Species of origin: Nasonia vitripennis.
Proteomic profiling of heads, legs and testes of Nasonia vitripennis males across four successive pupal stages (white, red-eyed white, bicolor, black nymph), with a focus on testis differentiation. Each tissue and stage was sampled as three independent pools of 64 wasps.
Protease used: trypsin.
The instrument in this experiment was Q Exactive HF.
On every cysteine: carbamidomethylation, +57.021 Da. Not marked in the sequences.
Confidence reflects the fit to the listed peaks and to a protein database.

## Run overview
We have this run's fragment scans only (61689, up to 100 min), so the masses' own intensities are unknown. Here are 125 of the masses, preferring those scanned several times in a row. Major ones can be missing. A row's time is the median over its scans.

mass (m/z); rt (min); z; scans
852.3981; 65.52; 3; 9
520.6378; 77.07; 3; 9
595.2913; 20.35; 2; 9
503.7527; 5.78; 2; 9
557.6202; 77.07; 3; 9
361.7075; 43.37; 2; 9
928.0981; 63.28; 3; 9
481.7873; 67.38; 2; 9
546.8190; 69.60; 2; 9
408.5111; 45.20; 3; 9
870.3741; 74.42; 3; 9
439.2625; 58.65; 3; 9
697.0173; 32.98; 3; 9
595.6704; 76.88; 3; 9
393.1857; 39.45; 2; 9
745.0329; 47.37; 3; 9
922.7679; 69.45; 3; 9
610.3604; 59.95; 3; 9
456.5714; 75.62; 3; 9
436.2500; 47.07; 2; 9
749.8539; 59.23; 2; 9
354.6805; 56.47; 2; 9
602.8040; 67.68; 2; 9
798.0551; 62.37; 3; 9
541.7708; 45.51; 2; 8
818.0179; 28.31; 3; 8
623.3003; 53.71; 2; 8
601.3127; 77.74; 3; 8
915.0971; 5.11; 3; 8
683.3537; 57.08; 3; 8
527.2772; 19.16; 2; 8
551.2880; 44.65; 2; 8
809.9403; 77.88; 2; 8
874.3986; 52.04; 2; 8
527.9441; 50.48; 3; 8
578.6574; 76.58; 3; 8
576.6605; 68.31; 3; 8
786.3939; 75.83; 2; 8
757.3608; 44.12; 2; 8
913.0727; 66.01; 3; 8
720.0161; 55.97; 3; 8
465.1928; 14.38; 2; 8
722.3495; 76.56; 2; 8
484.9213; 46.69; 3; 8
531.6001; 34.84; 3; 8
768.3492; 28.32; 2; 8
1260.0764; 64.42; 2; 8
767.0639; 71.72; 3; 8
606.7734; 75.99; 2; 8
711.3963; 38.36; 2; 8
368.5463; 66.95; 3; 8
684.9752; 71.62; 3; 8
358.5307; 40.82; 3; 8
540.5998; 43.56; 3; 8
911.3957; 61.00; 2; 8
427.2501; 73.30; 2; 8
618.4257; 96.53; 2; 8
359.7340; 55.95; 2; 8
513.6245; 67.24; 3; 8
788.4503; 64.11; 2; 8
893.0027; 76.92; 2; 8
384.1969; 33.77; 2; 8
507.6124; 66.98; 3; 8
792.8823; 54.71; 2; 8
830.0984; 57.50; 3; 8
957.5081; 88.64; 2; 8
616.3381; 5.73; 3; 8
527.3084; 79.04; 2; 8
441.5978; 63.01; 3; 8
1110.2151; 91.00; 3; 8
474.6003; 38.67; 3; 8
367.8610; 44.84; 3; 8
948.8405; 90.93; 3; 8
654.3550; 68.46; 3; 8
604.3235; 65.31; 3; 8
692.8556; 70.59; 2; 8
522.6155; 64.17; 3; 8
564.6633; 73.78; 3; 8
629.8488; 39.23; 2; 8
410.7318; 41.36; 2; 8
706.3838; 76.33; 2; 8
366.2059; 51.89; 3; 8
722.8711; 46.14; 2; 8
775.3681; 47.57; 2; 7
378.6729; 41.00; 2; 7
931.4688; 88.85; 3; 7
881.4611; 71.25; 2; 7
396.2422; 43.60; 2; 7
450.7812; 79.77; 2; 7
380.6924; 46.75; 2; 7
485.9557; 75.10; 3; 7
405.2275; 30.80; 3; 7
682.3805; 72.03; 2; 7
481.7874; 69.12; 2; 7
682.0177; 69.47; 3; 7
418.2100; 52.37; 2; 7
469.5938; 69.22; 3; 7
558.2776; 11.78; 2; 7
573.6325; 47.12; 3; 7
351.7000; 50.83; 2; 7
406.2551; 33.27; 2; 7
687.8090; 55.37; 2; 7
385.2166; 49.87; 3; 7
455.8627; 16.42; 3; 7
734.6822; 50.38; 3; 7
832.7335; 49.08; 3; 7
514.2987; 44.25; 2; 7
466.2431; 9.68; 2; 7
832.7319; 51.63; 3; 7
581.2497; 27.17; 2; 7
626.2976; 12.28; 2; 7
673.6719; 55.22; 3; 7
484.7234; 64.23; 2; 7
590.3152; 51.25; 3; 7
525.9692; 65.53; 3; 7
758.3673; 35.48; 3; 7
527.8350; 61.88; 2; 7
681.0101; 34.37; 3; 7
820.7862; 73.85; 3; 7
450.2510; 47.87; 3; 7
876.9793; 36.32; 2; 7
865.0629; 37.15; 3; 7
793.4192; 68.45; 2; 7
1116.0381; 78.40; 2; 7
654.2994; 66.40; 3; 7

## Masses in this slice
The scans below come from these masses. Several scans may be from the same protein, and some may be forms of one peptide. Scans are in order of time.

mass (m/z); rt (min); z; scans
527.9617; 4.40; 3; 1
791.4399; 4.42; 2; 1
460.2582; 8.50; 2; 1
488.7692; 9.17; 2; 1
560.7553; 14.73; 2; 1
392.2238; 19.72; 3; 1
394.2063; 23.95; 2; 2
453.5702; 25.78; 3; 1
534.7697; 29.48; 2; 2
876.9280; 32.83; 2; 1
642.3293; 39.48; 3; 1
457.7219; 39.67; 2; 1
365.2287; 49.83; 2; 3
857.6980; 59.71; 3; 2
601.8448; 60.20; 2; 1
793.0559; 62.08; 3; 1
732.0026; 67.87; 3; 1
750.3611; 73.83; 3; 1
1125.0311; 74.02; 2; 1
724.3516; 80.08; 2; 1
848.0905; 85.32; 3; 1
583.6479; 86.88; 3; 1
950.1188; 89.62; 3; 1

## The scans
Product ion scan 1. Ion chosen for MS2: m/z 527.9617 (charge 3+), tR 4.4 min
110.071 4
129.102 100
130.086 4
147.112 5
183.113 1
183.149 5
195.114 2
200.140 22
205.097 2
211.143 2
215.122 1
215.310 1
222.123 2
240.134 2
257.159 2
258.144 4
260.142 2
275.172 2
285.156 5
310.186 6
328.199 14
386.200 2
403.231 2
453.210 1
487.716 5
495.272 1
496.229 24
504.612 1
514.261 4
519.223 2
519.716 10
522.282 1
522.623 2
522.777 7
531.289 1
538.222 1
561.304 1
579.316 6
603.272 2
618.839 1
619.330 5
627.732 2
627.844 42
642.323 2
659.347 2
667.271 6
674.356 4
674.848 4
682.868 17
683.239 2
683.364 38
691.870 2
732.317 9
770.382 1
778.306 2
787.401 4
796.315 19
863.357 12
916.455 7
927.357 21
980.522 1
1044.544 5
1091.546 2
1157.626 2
Peak identities: y1 at 147.112, y2 at 275.172, y3 at 403.231, y4 at 531.289, y5 at 659.347, y6 at 787.401, y7 at 916.455, y8 at 1044.544, y8^2 at 522.777, y9 at 1157.626, y9^2 at 579.316, y10^2 at 627.844, y11^2 at 691.870, b2 at 200.140, b3 at 328.199, y1-H2O at 129.102, y1-NH3 at 130.086, y2-H2O at 257.159, y2-NH3 at 258.144, y3-NH3 at 386.200, y4-NH3 at 514.261, y5-NH3 at 642.323, y6-NH3 at 770.382, y10-H2O^2 at 618.839, y10-NH3^2 at 619.330, y11-H2O^2 at 682.868, y11-NH3^2 at 683.364, b2-NH3 at 183.113, b3-H2O at 310.186, precursor-NH3^3 at 522.282, internal PL-CO at 183.149, internal PL at 211.143
ID: AKQPLKEQQQQQK
Confidence in the match: 99%
Other contenders: -
Source protein: Eukaryotic translation initiation factor 5 (A0A7M7QHD9)

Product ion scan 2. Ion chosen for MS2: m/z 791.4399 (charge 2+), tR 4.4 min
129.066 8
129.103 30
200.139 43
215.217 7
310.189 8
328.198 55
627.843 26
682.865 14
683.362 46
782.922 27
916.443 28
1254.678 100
The same neutral mass as scan 1, at another charge and at about the same time. The peaks in common include that scan's b2, b3, y7 and y10^2.
Peak identities: y7 at 916.443, y10 at 1254.678, y10^2 at 627.843, b2 at 200.139, b3 at 328.198, y1-H2O at 129.103, y11-H2O^2 at 682.865, y11-NH3^2 at 683.362, b3-H2O at 310.189, precursor-NH3^2 at 782.922
ID: AKQPLKEQQQQQK
Confidence in the match: 90%
Other contenders: -
Source protein: Eukaryotic translation initiation factor 5 (A0A7M7QHD9)

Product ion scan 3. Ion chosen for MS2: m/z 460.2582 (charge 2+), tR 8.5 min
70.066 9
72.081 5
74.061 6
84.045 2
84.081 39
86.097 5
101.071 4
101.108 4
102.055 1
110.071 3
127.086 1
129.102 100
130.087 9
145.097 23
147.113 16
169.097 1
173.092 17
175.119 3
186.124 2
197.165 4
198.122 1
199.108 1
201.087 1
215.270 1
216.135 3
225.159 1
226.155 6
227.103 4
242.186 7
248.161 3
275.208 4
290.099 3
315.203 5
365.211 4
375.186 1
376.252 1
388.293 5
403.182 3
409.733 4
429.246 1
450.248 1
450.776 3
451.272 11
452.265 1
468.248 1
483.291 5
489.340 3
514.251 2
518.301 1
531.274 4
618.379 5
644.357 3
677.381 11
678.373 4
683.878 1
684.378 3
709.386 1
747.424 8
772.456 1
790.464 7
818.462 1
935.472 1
Peak identities: y1 at 147.113, y2 at 248.161, y3 at 376.252, y4 at 489.340, y5 at 618.379, y6 at 747.424, y7 at 818.462, y7^2 at 409.733, b2 at 173.092, y1-H2O at 129.102, y1-NH3 at 130.087, y6-H2O^2 at 365.211, a1 at 74.061, a2 at 145.097, imm(E-H2O) at 84.045, imm(K-NH3) at 84.081, imm(L/I) at 86.097, imm(K) at 101.108, imm(E) at 102.055
ID: TAEELKTK
Confidence in the match: 99%
Other contenders: -
Source protein: Thioredoxin (A0A7M7T7S9)
Apparently also in the isolation window: KLSSDLKK, charge 2, m/z 459.78; its peaks: b2 at 242.186, y2 at 275.208, y3 at 388.293, b5 at 531.274, b6 at 644.357, y6 at 677.381, b7 at 772.456, y7 at 790.464

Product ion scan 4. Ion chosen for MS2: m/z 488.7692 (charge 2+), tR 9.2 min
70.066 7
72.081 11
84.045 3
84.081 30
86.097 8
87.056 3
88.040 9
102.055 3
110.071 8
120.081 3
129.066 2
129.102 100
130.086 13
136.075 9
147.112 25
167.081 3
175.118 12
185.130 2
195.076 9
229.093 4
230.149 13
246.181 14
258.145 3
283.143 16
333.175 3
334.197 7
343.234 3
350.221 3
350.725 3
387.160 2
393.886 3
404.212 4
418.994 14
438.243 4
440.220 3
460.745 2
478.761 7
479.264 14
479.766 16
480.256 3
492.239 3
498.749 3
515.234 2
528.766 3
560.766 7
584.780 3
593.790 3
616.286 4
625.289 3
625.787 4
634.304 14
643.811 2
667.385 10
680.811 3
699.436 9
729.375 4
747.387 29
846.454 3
Peak identities: y1 at 147.112, y3 at 333.175, y4 at 404.212, y6 at 634.304, y7 at 747.387, y8^2 at 438.243, b2 at 230.149, b3 at 343.234, y1-H2O at 129.102, y1-NH3 at 130.086, y2-H2O at 258.145, y6-H2O at 616.286, y7-H2O at 729.375, precursor-H2O^2 at 479.766, precursor-NH3^2 at 480.256, imm(E-H2O) at 84.045, imm(K-NH3) at 84.081, imm(L/I) at 86.097, imm(E) at 102.055
ID: TKLTEAGEK
Confidence in the match: 99%
Other contenders: -
Source protein: Thioredoxin (A0A7M7T7S9)

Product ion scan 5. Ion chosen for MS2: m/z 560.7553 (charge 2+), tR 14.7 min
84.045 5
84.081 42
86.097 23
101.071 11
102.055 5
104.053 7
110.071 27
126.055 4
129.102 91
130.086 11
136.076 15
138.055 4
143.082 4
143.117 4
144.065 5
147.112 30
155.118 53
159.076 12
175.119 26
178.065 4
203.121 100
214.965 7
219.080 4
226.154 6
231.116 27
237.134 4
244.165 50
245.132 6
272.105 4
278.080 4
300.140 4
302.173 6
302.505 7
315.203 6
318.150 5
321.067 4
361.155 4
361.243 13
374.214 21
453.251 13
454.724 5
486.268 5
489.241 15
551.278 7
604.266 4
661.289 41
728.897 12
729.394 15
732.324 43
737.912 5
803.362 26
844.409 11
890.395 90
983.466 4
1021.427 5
Peak identities: y1 at 175.119, y3 at 374.214, y4 at 489.241, y5 at 604.266, y6 at 661.289, y7 at 732.324, y8 at 803.362, y9 at 890.395, y10 at 1021.427, b2 at 231.116, b3 at 318.150, b3-H2O at 300.140, a2 at 203.121, internal AA at 143.082, internal SA at 159.076, internal MS at 219.080, internal MSAA at 361.155, imm(Q-NH3) at 84.045, imm(Q) at 101.071, imm(M) at 104.053
ID: VMSAAGDDAQR
Confidence in the match: 99%
Other contenders: -
Source protein: Uncharacterized protein (A0A7M7H122)

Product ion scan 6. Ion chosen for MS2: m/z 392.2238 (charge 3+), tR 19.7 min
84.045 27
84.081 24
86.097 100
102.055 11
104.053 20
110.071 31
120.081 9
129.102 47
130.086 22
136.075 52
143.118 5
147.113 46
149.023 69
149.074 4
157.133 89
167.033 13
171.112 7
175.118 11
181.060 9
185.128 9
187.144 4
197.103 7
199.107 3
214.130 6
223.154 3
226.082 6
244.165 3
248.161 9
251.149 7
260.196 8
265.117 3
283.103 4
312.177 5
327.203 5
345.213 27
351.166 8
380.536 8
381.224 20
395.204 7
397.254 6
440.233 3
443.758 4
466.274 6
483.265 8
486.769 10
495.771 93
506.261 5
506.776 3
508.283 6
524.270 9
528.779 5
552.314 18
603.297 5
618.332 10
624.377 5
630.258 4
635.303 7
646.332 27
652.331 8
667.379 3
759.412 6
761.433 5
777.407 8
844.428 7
Peak identities: y1 at 147.113, y2 at 248.161, y3 at 345.213, y7 at 777.407, y9^2 at 495.771, y10^2 at 552.314, b2 at 185.128, y1-H2O at 129.102, y1-NH3 at 130.086, y3-H2O at 327.203, y9-H2O^2 at 486.769, b4-NH3 at 381.224, b10-NH3^2 at 506.261, a2 at 157.133, internal IG-CO at 143.118, internal IG at 171.112, internal PT at 199.107, internal GR at 214.130, internal TY at 265.117, imm(K-NH3) at 84.081, imm(L/I) at 86.097, imm(Y) at 136.075
ID: AIGRPATYPTK
Confidence in the match: 99%
Other contenders: -
Source protein: Eukaryotic translation initiation factor 5 (A0A7M7QHD9)

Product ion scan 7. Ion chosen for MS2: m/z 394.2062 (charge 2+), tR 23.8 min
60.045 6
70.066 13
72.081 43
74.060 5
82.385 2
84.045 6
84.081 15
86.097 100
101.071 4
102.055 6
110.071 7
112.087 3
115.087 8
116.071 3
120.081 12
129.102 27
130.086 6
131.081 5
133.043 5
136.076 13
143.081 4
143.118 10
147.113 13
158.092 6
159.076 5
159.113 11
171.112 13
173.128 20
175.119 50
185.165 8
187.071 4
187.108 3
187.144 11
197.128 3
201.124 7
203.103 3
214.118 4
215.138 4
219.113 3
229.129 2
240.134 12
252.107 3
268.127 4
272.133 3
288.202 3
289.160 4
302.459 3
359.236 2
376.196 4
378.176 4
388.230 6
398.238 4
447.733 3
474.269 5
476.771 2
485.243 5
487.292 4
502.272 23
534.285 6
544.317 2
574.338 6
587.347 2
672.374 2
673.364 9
Peak identities: y1 at 175.119, y2 at 289.160, y3 at 388.230, y4 at 502.272, b2 at 187.071, y1-NH3 at 158.092, y2-NH3 at 272.133, y4-NH3 at 485.243, b3-H2O at 268.127, a2 at 159.076, imm(S) at 60.045, imm(V) at 72.081, imm(R-NH3) at 112.087
ID: [Acetyl]-GSVNVNR
Confidence in the match: 99%
Other contenders: -
Source protein: Eukaryotic translation initiation factor 5 (A0A7M7QHD9)

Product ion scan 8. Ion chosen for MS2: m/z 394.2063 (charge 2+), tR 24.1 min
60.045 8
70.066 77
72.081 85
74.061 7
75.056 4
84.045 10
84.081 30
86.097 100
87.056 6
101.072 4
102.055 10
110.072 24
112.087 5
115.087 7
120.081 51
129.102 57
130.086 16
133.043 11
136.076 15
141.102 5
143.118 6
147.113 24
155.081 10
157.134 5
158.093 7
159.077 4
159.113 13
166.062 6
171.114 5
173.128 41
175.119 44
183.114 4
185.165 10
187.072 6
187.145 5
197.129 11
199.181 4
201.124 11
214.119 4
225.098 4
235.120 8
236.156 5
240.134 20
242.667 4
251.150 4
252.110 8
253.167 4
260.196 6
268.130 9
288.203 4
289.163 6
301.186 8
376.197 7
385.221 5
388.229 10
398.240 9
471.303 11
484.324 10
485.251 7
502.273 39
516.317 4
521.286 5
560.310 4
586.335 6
Same precursor as scan 7 and at about the same time. The peaks in common include that scan's b2, y1, y2, y3 and y4.
Peak identities: y1 at 175.119, y2 at 289.163, y3 at 388.229, y4 at 502.273, b2 at 187.072, y1-NH3 at 158.093, y4-NH3 at 485.251, b3-H2O at 268.130, a2 at 159.077, imm(S) at 60.045, imm(V) at 72.081, imm(N) at 87.056, imm(R-NH3) at 112.087
ID: [Acetyl]-GSVNVNR
Confidence in the match: 99%
Other contenders: -
Source protein: Eukaryotic translation initiation factor 5 (A0A7M7QHD9)

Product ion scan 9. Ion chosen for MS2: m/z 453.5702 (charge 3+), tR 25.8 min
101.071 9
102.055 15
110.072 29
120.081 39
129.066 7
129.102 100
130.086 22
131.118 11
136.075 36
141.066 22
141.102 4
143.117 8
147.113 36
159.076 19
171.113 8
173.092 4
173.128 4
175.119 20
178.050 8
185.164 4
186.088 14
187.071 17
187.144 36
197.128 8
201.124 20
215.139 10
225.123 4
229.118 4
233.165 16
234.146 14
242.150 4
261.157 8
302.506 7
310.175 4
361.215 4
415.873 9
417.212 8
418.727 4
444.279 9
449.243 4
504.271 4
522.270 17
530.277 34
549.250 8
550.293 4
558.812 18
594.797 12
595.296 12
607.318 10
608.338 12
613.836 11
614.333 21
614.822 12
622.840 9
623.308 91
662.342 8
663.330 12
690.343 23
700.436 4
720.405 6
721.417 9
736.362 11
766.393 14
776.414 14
Peak identities: y1 at 175.119, y4 at 522.270, y6 at 766.393, y8^2 at 530.277, y9^2 at 594.797, y10^2 at 623.308, y10^3 at 415.873, b2 at 171.113, a2 at 143.117, imm(E) at 102.055, imm(H) at 110.072, imm(F) at 120.081, imm(Y) at 136.075, y9^2 13C at 595.296
ID: LGEHRPFPYSR
Confidence in the match: 99%
Other contenders: -
Source protein: Uncharacterized protein (A0A7M7H122)

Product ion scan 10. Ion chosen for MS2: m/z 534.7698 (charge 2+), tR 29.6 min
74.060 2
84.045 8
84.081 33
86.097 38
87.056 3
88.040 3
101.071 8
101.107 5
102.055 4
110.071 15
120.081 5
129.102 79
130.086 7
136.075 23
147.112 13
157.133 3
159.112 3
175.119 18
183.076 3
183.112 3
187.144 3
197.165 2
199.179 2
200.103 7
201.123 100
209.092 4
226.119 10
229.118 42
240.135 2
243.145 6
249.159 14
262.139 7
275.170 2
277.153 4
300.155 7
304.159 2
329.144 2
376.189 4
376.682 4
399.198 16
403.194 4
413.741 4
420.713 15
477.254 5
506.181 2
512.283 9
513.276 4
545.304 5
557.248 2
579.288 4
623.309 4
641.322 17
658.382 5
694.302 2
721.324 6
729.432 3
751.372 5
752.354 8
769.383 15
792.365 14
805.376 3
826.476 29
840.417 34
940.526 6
Peak identities: y1 at 147.112, y2 at 262.139, y3 at 399.198, y4 at 512.283, y5 at 641.322, y6 at 769.383, y7 at 840.417, y7^2 at 420.713, y8^2 at 477.254, b2 at 229.118, b3 at 300.155, y1-H2O at 129.102, y1-NH3 at 130.086, y5-H2O at 623.309, y6-H2O at 751.372, y6-NH3 at 752.354, y6-H2O^2 at 376.189, y6-NH3^2 at 376.682, a1 at 88.040, a2 at 201.123, internal AQ at 200.103, internal AQE at 329.144, imm(E-H2O) at 84.045, imm(K-NH3) at 84.081, imm(L/I) at 86.097, imm(Q) at 101.071, imm(K) at 101.107, imm(E) at 102.055, imm(H) at 110.071
ID: DLAQEIHDK
Confidence in the match: 99%
Other contenders: -
Source protein: Eukaryotic translation initiation factor 5 (A0A7M7QHD9)

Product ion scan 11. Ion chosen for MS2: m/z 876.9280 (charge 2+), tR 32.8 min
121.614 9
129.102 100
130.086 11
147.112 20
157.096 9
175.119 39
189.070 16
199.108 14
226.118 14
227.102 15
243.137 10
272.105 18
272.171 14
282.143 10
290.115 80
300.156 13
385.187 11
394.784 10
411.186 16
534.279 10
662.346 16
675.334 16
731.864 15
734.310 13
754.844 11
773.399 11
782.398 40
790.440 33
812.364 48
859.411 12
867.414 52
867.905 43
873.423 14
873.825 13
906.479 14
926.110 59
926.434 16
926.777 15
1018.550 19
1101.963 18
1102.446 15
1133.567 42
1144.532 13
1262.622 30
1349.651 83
Peak identities: y1 at 175.119, y5 at 662.346, y6 at 790.440, y8 at 1018.550, y9 at 1133.567, y10 at 1262.622, y11 at 1349.651, y11^2 at 675.334, y12^2 at 731.864, y13^2 at 782.398, b2 at 189.070, b3 at 290.115, b7 at 734.310, y13-H2O^2 at 773.399, b3-H2O at 272.105, b4-H2O at 385.187, precursor-H2O^2 at 867.414, precursor-NH3^2 at 867.905
ID: GMTISEDLDKTEKER picked at isotope +1
Confidence in the match: 99%
Other contenders: -
Source protein: Eukaryotic translation initiation factor 5 (A0A7M7QHD9)

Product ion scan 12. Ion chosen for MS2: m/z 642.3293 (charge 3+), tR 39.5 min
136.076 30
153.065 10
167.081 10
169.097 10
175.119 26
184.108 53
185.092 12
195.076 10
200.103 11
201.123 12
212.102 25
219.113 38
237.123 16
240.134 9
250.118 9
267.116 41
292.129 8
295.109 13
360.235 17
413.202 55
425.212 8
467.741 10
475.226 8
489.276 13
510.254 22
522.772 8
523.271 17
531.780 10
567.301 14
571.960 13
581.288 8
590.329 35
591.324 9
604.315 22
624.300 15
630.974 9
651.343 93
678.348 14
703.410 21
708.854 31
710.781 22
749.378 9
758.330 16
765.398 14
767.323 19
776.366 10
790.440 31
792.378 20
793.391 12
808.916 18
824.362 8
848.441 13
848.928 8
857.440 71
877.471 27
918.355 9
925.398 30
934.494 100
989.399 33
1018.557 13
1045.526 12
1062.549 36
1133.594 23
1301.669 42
Peak identities: y1 at 175.119, y3 at 360.235, y4 at 489.276, y5 at 590.329, y6 at 703.410, y7 at 790.440, y8 at 877.471, y9 at 934.494, y10 at 1062.549, y10^2 at 531.780, y11 at 1133.594, y11^2 at 567.301, y13 at 1301.669, y13^2 at 651.343, y14^2 at 708.854, y15^2 at 765.398, y16^2 at 808.916, y17^2 at 857.440, y17^3 at 571.960, y18^3 at 604.315, b2 at 212.102, b6 at 624.300, b8 at 792.378, y10-NH3 at 1045.526, y10-H2O^2 at 522.772, y10-NH3^2 at 523.271, y17-H2O^2 at 848.441, y17-NH3^2 at 848.928, b2-NH3 at 195.076, b3-NH3 at 292.129, a2 at 184.108, internal PS-H2O at 167.081, internal PA at 169.097, internal PS at 185.092, internal AQ at 200.103, internal SL at 201.123, internal PAA at 240.134, internal PSLD at 413.202, internal PAAQG at 425.212, internal PPSLD at 510.254, internal PSLDPA at 581.288
ID: NPPSLDPAAQGSSLTEGKR
Confidence in the match: 99%
Other contenders: -
Source protein: Eukaryotic translation initiation factor 5 (A0A7M7QHD9)

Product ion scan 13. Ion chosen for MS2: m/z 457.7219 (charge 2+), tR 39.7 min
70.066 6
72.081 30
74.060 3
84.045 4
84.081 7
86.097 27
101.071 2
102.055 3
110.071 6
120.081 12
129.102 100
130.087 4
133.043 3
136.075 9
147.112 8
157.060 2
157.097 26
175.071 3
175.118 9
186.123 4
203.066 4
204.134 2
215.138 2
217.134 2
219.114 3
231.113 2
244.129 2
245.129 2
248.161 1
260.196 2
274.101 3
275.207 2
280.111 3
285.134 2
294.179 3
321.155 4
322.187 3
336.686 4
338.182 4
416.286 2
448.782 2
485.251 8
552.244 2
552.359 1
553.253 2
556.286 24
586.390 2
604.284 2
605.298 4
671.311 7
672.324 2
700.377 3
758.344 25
Peak identities: y1 at 175.118, y2 at 338.182, y3 at 485.251, y4 at 556.286, y5 at 671.311, y6 at 758.344, b2 at 157.097, b3 at 244.129, y2-NH3 at 321.155, a2 at 129.102, internal SD-CO at 175.071, internal SD at 203.066, internal AF at 219.114, internal SDA at 274.101, imm(V) at 72.081, imm(F) at 120.081, imm(Y) at 136.075
ID: GVSDAFYR
Confidence in the match: 99%
Other contenders: -
Source protein: Eukaryotic translation initiation factor 5 (A0A7M7QHD9)

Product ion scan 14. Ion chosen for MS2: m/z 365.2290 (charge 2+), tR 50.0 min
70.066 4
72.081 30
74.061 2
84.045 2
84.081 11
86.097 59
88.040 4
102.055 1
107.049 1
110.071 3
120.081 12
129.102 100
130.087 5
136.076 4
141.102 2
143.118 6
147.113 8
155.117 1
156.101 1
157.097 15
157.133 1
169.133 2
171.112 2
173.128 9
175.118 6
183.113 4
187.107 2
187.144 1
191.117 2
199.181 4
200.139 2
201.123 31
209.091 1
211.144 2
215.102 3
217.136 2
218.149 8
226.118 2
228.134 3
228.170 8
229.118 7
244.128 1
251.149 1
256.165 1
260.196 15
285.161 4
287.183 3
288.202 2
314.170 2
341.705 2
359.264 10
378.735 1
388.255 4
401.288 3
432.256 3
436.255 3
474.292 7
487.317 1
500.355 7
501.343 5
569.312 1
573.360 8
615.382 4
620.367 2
Peak identities: y2 at 260.196, y3 at 359.264, y4 at 474.292, y5 at 573.360, y5^2 at 287.183, b2 at 157.097, b3 at 256.165, a2 at 129.102, a3 at 228.170, internal VD-CO at 187.107, internal VD at 215.102, internal VVD at 314.170, imm(V) at 72.081, imm(K-NH3) at 84.081, imm(L/I) at 86.097, imm(D) at 88.040
ID: GVVDVKL
Confidence in the match: 45%
Other contenders: DLIGIAK [5%]; something unlisted [50%]
Another sequence also explains some of the peaks.
Source protein: Uncharacterized protein (A0A7M7H122), if the peptide is right

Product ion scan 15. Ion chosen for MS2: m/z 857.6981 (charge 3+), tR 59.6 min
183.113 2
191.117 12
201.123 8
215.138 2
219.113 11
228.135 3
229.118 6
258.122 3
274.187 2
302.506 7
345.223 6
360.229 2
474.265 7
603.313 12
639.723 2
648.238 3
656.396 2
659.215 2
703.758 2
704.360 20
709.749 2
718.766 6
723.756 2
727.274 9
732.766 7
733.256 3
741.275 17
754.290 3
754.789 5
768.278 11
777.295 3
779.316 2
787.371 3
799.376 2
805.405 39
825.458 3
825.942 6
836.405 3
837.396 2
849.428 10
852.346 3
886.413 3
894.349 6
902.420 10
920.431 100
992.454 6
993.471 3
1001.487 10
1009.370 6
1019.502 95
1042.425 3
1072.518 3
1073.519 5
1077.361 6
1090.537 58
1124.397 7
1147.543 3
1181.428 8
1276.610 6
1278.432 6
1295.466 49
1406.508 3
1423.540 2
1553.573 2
Peak identities: y2 at 274.187, y3 at 345.223, y4 at 474.265, y5 at 603.313, y6 at 704.360, y7 at 805.405, y8 at 920.431, y9 at 1019.502, y10 at 1090.537, y11 at 1276.610, b2 at 219.113, b7 at 779.316, b8 at 894.349, b9 at 1009.370, b10 at 1124.397, b11 at 1181.428, b12 at 1295.466, b12^2 at 648.238, b13^2 at 741.275, y8-H2O at 902.420, y9-H2O at 1001.487, y10-H2O at 1072.518, y10-NH3 at 1073.519, b12-NH3 at 1278.432, b12-NH3^2 at 639.723, b13-NH3^2 at 732.766, b14-NH3^2 at 768.278, a2 at 191.117, internal WA at 258.122
ID: FASDKDDDDDGNWAVDTTEEAVR
Confidence in the match: 99%
Other contenders: -
Source protein: Eukaryotic translation initiation factor 5 (A0A7M7QHD9)

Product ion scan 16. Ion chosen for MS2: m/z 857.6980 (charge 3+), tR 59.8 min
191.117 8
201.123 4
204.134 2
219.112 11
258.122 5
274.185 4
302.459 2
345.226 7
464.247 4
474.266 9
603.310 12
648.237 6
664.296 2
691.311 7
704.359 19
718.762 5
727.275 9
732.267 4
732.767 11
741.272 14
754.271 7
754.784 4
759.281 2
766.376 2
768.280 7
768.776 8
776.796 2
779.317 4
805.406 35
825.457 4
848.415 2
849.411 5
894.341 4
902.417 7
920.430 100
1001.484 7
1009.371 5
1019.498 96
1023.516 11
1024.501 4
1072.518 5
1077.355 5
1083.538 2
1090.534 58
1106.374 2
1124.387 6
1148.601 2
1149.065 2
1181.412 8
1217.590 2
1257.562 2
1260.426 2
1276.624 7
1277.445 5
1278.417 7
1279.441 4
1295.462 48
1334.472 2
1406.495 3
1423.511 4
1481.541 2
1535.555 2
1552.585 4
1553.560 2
The same precursor as scan 15 and at about the same time. The peaks in common include that scan's y4, y5, y6, y7, y8, y9, y10 and y11.
Peak identities: y2 at 274.185, y3 at 345.226, y4 at 474.266, y5 at 603.310, y6 at 704.359, y7 at 805.406, y8 at 920.430, y9 at 1019.498, y10 at 1090.534, y11 at 1276.624, b2 at 219.112, b6 at 664.296, b7 at 779.317, b8 at 894.341, b9 at 1009.371, b10 at 1124.387, b11 at 1181.412, b12 at 1295.462, b12^2 at 648.237, b13 at 1481.541, b13^2 at 741.272, b14 at 1552.585, b14^2 at 776.796, y8-H2O at 902.417, y9-H2O at 1001.484, y10-H2O at 1072.518, b10-H2O at 1106.374, b12-H2O at 1277.445, b12-NH3 at 1278.417, b13-H2O^2 at 732.267, b13-NH3^2 at 732.767, b14-NH3 at 1535.555, b14-NH3^2 at 768.280, a2 at 191.117, internal WA at 258.122, b14-NH3^2 13C at 768.776
ID: FASDKDDDDDGNWAVDTTEEAVR
Confidence in the match: 99%
Other contenders: -
Source protein: Eukaryotic translation initiation factor 5 (A0A7M7QHD9)

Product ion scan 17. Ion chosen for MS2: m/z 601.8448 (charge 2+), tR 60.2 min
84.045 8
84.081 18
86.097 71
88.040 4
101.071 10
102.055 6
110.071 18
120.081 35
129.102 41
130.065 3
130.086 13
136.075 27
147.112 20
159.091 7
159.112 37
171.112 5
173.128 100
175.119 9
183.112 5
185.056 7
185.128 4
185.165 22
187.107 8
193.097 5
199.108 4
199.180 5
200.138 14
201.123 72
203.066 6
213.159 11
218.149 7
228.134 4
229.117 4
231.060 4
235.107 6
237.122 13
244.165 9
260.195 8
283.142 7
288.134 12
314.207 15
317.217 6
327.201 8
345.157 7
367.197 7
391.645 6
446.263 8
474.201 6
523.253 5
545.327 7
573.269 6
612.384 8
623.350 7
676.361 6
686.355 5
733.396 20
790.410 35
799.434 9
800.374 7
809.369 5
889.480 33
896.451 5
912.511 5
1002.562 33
Peak identities: y1 at 147.112, y2 at 218.149, y3 at 317.217, y4 at 446.263, y5 at 545.327, y7 at 790.410, y8 at 889.480, y9 at 1002.562, b2 at 201.123, b3 at 314.207, y1-H2O at 129.102, y1-NH3 at 130.086, y2-H2O at 200.138, b2-H2O at 183.112, a2 at 173.128, internal VA at 171.112, internal VI-CO at 185.165, internal VI at 213.159, internal VE at 229.117, internal IVN at 327.201, internal VNM at 345.157, internal NMVE at 474.201, imm(E-H2O) at 84.045, imm(K-NH3) at 84.081, imm(L/I) at 86.097, imm(E) at 102.055
ID: TVIVNMVEVAK
Confidence in the match: 99%
Other contenders: -
Source protein: Eukaryotic translation initiation factor 5 (A0A7M7QHD9)

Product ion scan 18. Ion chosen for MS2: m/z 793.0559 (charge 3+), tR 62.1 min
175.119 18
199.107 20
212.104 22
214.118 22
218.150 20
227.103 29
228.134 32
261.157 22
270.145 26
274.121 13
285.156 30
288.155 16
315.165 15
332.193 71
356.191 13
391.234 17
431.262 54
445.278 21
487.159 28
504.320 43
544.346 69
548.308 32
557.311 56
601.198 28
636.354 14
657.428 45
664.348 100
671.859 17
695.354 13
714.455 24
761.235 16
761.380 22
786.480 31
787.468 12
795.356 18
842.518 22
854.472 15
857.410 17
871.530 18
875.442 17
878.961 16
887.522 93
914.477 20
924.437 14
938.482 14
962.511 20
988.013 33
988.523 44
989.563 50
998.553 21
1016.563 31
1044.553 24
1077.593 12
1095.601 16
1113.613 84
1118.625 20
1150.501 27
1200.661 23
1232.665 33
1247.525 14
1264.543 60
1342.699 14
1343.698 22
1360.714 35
Peak identities: y2 at 218.150, y3 at 332.193, y4 at 431.262, y5 at 544.346, y6 at 657.428, y7 at 786.480, y8 at 887.522, y9 at 1016.563, y10 at 1113.613, y10^2 at 557.311, y12 at 1342.699, y15^2 at 857.410, b3 at 391.234, b4 at 504.320, b5 at 664.348, b7 at 875.442, b9 at 1150.501, b10 at 1264.543, y3-NH3 at 315.165, y9-H2O at 998.553, y10-H2O at 1095.601, y10-H2O^2 at 548.308, b10-NH3 at 1247.525, a5 at 636.354, internal PE-CO at 199.107, internal PN at 212.104, internal VN at 214.118, internal PE at 227.103, internal LC at 274.121, internal VNA at 285.156, internal PNCD at 487.159, y12 13C at 1343.698
ID: KYVLCPNCDNPETELLVNAK
Confidence in the match: 99%
Other contenders: -
Source protein: Eukaryotic translation initiation factor 5 (A0A7M7QHD9)

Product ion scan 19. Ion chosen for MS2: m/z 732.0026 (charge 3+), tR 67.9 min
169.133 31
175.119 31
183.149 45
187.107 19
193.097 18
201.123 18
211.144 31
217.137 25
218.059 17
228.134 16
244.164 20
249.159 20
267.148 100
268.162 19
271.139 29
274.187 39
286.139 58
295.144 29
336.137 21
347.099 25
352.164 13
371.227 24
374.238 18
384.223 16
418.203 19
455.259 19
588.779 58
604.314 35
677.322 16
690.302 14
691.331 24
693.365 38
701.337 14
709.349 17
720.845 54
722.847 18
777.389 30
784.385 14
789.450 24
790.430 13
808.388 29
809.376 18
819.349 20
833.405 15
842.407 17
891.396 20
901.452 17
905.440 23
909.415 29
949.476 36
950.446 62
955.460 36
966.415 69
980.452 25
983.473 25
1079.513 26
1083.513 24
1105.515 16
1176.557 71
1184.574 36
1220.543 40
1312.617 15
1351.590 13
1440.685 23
Peak identities: y1 at 175.119, y3 at 418.203, y5 at 693.365, y6 at 808.388, y7 at 955.460, y8 at 1083.513, y9 at 1184.574, y10 at 1312.617, y12 at 1440.685, y12^2 at 720.845, y13^2 at 777.389, b2 at 295.144, b3 at 352.164, a2 at 267.148, internal GCE at 347.099
ID: FFGCELGAQTQFDFKNER
Confidence in the match: 99%
Other contenders: -
Source protein: Eukaryotic translation initiation factor 5 (A0A7M7QHD9)
Apparently also in the isolation window: IGDIPSSSICNVCNSTINLK, charge 3, m/z 731.36; its peaks: b3 at 286.139, y3 at 374.238, y7 at 789.450, y8 at 949.476

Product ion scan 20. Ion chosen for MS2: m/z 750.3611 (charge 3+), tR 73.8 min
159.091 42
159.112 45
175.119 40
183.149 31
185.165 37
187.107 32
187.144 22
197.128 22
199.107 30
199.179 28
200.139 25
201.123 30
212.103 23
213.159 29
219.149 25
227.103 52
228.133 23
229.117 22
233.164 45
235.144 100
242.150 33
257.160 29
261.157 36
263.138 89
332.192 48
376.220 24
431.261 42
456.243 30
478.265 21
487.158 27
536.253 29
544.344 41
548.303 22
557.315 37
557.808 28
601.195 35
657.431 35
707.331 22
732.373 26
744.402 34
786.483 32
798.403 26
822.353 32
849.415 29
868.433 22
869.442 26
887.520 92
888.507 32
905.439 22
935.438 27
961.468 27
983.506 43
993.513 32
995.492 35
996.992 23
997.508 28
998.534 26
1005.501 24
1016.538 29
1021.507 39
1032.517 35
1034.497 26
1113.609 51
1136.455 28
Relative to scan 18, this peptide measures about 128.08 Da lighter. The peaks in common include that scan's y3, y4, y5, y6, y7, y8, y10 and y10^2. Moved by the same mass: scan 18's b5 to 536.253 (b4 here), b10 to 1136.455 (b9 here).
Peak identities: y3 at 332.192, y4 at 431.261, y5 at 544.344, y6 at 657.431, y7 at 786.483, y8 at 887.520, y10 at 1113.609, y10^2 at 557.315, b2 at 263.138, b3 at 376.220, b4 at 536.253, b9 at 1136.455, y2-H2O at 200.139, y2-NH3 at 201.123, y9-H2O at 998.534, y10-H2O^2 at 548.303, y18-H2O^2 at 1034.497, a2 at 235.144, internal PNCD at 487.158
ID: YVLCPNCDNPETELLVNAK
Confidence in the match: 99%
Other contenders: -
Source protein: Eukaryotic translation initiation factor 5 (A0A7M7QHD9)

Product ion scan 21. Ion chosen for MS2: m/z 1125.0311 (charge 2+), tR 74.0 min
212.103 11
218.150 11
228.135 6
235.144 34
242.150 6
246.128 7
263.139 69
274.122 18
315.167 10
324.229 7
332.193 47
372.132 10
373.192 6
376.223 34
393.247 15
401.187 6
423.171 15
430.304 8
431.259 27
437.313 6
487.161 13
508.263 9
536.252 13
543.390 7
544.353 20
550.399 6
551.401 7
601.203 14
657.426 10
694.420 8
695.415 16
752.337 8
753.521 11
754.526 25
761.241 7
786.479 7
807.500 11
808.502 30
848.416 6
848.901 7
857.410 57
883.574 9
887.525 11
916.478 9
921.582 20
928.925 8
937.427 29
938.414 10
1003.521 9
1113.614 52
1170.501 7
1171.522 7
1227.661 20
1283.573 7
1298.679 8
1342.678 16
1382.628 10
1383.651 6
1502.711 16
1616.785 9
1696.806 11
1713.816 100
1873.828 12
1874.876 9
The same neutral mass as scan 20, in a different charge state and at about the same time. Shared peaks include that scan's b4, y3, y4, y5, y6, y7, y8 and y10.
Peak identities: y2 at 218.150, y3 at 332.193, y4 at 431.259, y5 at 544.353, y6 at 657.426, y7 at 786.479, y8 at 887.525, y10 at 1113.614, y11 at 1227.661, y12 at 1342.678, y13 at 1502.711, y14 at 1616.785, y15 at 1713.816, y15^2 at 857.410, y16 at 1873.828, y16^2 at 937.427, b2 at 263.139, b3 at 376.223, b4 at 536.252, y3-NH3 at 315.167, y15-NH3 at 1696.806, y15-H2O^2 at 848.416, y15-NH3^2 at 848.901, y16-NH3^2 at 928.925, a2 at 235.144, a4 at 508.263, internal PN at 212.103, internal LC-CO at 246.128, internal LC at 274.122, internal CPN at 372.132, internal VLC at 373.192, internal PNCD at 487.161, internal PNCDN at 601.203
ID: YVLCPNCDNPETELLVNAK
Confidence in the match: 99%
Other contenders: -
Source protein: Eukaryotic translation initiation factor 5 (A0A7M7QHD9)

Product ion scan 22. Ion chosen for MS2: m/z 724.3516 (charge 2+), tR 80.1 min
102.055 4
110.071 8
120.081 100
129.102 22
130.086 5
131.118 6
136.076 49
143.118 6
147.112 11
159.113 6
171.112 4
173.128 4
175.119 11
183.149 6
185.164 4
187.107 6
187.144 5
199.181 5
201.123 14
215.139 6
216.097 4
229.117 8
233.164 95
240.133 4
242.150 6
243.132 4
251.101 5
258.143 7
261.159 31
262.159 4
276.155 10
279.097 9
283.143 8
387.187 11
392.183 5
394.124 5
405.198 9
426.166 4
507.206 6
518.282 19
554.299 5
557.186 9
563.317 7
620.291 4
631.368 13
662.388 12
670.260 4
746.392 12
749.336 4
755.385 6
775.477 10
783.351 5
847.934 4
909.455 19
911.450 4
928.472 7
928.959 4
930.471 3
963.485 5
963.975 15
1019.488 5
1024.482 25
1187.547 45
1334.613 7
Peak identities: y1 at 147.112, y2 at 276.155, y3 at 405.198, y4 at 518.282, y5 at 631.368, y6 at 746.392, y7 at 909.455, y8 at 1024.482, y9 at 1187.547, y10 at 1334.613, b2 at 261.159, y1-H2O at 129.102, y1-NH3 at 130.086, y2-H2O at 258.143, y3-H2O at 387.187, a2 at 233.164, internal DI-CO at 201.123, internal LE-CO at 215.139, internal DI at 229.117, internal LE at 243.132, internal YD-CO at 251.101, internal YD at 279.097, internal YDI at 392.183, internal DYD at 394.124, internal FYD at 426.166, internal DYDI at 507.206, internal YDYD at 557.186, imm(E) at 102.055, imm(F) at 120.081, imm(Y) at 136.076
ID: LFYDYDILEEK
Confidence in the match: 99%
Other contenders: -
Source protein: Eukaryotic translation initiation factor 5 (A0A7M7QHD9)

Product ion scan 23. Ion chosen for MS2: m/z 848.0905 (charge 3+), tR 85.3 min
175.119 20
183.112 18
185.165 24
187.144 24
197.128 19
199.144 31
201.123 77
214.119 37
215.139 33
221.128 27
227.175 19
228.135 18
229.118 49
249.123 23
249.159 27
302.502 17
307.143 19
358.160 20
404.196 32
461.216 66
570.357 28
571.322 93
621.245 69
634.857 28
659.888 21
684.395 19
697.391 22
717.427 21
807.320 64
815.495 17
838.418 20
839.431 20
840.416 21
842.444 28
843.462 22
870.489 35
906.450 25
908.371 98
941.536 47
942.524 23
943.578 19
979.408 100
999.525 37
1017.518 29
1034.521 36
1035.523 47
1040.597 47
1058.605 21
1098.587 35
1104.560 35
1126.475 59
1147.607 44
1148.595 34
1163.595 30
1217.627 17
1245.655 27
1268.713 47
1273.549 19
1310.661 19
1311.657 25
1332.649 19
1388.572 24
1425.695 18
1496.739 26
Peak identities: y2 at 307.143, y3 at 404.196, y4 at 461.216, y5 at 621.245, y6 at 807.320, y7 at 908.371, y8 at 979.408, y9 at 1126.475, y10 at 1273.549, y11 at 1388.572, y17^2 at 1035.523, b2 at 215.139, b9 at 941.536, b10 at 1040.597, b12 at 1268.713, b12^2 at 634.857, b2-H2O at 197.128, a2 at 187.144
ID: LTEAGEKLVVIDFFATWCGPCK picked at isotope +1
Confidence in the match: 99%
Other contenders: -
Source protein: Thioredoxin (A0A7M7T7S9)

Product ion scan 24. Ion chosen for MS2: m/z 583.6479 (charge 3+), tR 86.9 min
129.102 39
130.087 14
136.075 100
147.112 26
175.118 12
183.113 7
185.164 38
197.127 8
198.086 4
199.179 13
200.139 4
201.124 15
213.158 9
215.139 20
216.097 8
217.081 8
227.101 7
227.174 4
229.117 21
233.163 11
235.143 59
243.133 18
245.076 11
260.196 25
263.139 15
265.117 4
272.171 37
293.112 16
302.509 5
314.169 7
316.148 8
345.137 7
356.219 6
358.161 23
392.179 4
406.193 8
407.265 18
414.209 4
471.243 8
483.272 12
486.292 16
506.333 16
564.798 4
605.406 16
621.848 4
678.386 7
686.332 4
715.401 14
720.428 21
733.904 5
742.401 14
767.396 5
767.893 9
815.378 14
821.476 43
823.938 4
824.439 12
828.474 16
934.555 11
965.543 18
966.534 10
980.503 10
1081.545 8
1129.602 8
Peak identities: y1 at 147.112, y2 at 260.196, y3 at 407.265, y4 at 506.333, y5 at 605.406, y6 at 720.428, y7 at 821.476, y8 at 934.555, b2 at 229.117, b3 at 358.161, b4 at 471.243, b6 at 686.332, b7 at 815.378, y1-H2O at 129.102, y1-NH3 at 130.087, a2 at 201.124, internal DVV at 314.169, internal TDV at 316.148, internal SQE at 345.137
ID: LDELSQELTDVVFLK
Confidence in the match: 99%
Other contenders: -
Source protein: Thioredoxin (A0A7M7T7S9)
Apparently also in the isolation window: VYEILYHLTQPEIK, charge 3, m/z 582.65; its peaks: b2 at 263.139, b3 at 392.179, y4 at 486.292, y6 at 715.401, y8 at 965.543

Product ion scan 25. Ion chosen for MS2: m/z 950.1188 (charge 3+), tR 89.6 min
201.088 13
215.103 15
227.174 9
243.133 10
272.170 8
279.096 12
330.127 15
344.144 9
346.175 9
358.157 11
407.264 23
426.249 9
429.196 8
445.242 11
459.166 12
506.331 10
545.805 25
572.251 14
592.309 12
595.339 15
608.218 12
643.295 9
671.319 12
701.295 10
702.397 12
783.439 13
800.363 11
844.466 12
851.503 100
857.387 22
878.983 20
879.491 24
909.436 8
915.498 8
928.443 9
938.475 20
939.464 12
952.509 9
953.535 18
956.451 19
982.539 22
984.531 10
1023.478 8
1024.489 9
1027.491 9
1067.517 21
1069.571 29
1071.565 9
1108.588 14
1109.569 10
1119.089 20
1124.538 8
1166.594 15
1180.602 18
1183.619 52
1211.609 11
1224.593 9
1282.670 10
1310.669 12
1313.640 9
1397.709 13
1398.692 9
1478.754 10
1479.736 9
Peak identities: y3 at 407.264, y4 at 506.331, y7 at 851.503, y7^2 at 426.249, y8 at 982.539, y9 at 1069.571, y10 at 1183.619, y10^2 at 592.309, y11 at 1282.670, y12 at 1397.709, b2 at 215.103, b4 at 429.196, b6 at 671.319, b7 at 800.363, b8 at 857.387, b9 at 956.451, b10 at 1027.491, y10-NH3 at 1166.594, internal AE at 201.088, internal EL at 243.133, internal YD at 279.096, internal DVD at 330.127, internal VDE at 344.144, internal PTF at 346.175, internal DEL at 358.157, internal PTFV at 445.242
ID: VDVDELEGVAEEYDVNSMPTFVFIK picked at isotope +3
Confidence in the match: 98%
Other contenders: -
Source protein: Thioredoxin (A0A7M7T7S9)

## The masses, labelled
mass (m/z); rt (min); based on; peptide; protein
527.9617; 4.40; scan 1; AKQPLKEQQQQQK; Eukaryotic translation initiation factor 5 (A0A7M7QHD9)
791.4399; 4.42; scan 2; AKQPLKEQQQQQK; Eukaryotic translation initiation factor 5 (A0A7M7QHD9)
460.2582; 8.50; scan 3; TAEELKTK; Thioredoxin (A0A7M7T7S9)
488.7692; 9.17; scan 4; TKLTEAGEK; Thioredoxin (A0A7M7T7S9)
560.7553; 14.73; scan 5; VMSAAGDDAQR; Uncharacterized protein (A0A7M7H122)
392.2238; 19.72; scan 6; AIGRPATYPTK; Eukaryotic translation initiation factor 5 (A0A7M7QHD9)
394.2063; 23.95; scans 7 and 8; [Acetyl]-GSVNVNR; Eukaryotic translation initiation factor 5 (A0A7M7QHD9)
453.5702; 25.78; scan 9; LGEHRPFPYSR; Uncharacterized protein (A0A7M7H122)
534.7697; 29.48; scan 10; DLAQEIHDK; Eukaryotic translation initiation factor 5 (A0A7M7QHD9)
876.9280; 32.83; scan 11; GMTISEDLDKTEKER picked at isotope +1; Eukaryotic translation initiation factor 5 (A0A7M7QHD9)
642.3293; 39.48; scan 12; NPPSLDPAAQGSSLTEGKR; Eukaryotic translation initiation factor 5 (A0A7M7QHD9)
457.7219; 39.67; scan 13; GVSDAFYR; Eukaryotic translation initiation factor 5 (A0A7M7QHD9)
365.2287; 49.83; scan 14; GVVDVKL (only a guess); Uncharacterized protein (A0A7M7H122), if the peptide is right
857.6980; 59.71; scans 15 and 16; FASDKDDDDDGNWAVDTTEEAVR; Eukaryotic translation initiation factor 5 (A0A7M7QHD9)
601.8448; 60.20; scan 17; TVIVNMVEVAK; Eukaryotic translation initiation factor 5 (A0A7M7QHD9)
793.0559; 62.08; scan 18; KYVLCPNCDNPETELLVNAK; Eukaryotic translation initiation factor 5 (A0A7M7QHD9)
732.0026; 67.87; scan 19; FFGCELGAQTQFDFKNER; Eukaryotic translation initiation factor 5 (A0A7M7QHD9)
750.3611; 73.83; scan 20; YVLCPNCDNPETELLVNAK; Eukaryotic translation initiation factor 5 (A0A7M7QHD9)
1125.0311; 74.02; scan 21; YVLCPNCDNPETELLVNAK; Eukaryotic translation initiation factor 5 (A0A7M7QHD9)
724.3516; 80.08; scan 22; LFYDYDILEEK; Eukaryotic translation initiation factor 5 (A0A7M7QHD9)
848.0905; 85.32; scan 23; LTEAGEKLVVIDFFATWCGPCK picked at isotope +1; Thioredoxin (A0A7M7T7S9)
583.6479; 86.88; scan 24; LDELSQELTDVVFLK; Thioredoxin (A0A7M7T7S9)
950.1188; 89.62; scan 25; VDVDELEGVAEEYDVNSMPTFVFIK picked at isotope +3; Thioredoxin (A0A7M7T7S9)

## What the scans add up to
- Scans 1, 2, 6, 7, 8, 10, 11, 12, 13, 15, 16, 17, 18, 19, 20, 21 and 22: 13 peptides of Eukaryotic translation initiation factor 5 (A0A7M7QHD9). These scans cover residues 2-16, 35-74, 96-115, 145-163, 200-222, 234-248, 347-357, 374-382 and 415-427 of its 450 residues.
- Scans 3, 4, 23, 24 and 25: 5 peptides of Thioredoxin (A0A7M7T7S9). These scans cover residues 7-36 and 42-81 of its 105 residues.
- Scans 5 and 9: 2 peptides of Uncharacterized protein (A0A7M7H122). These scans cover residues 4-14 and 151-161 of its 235 residues. Scan 14 may belong here too.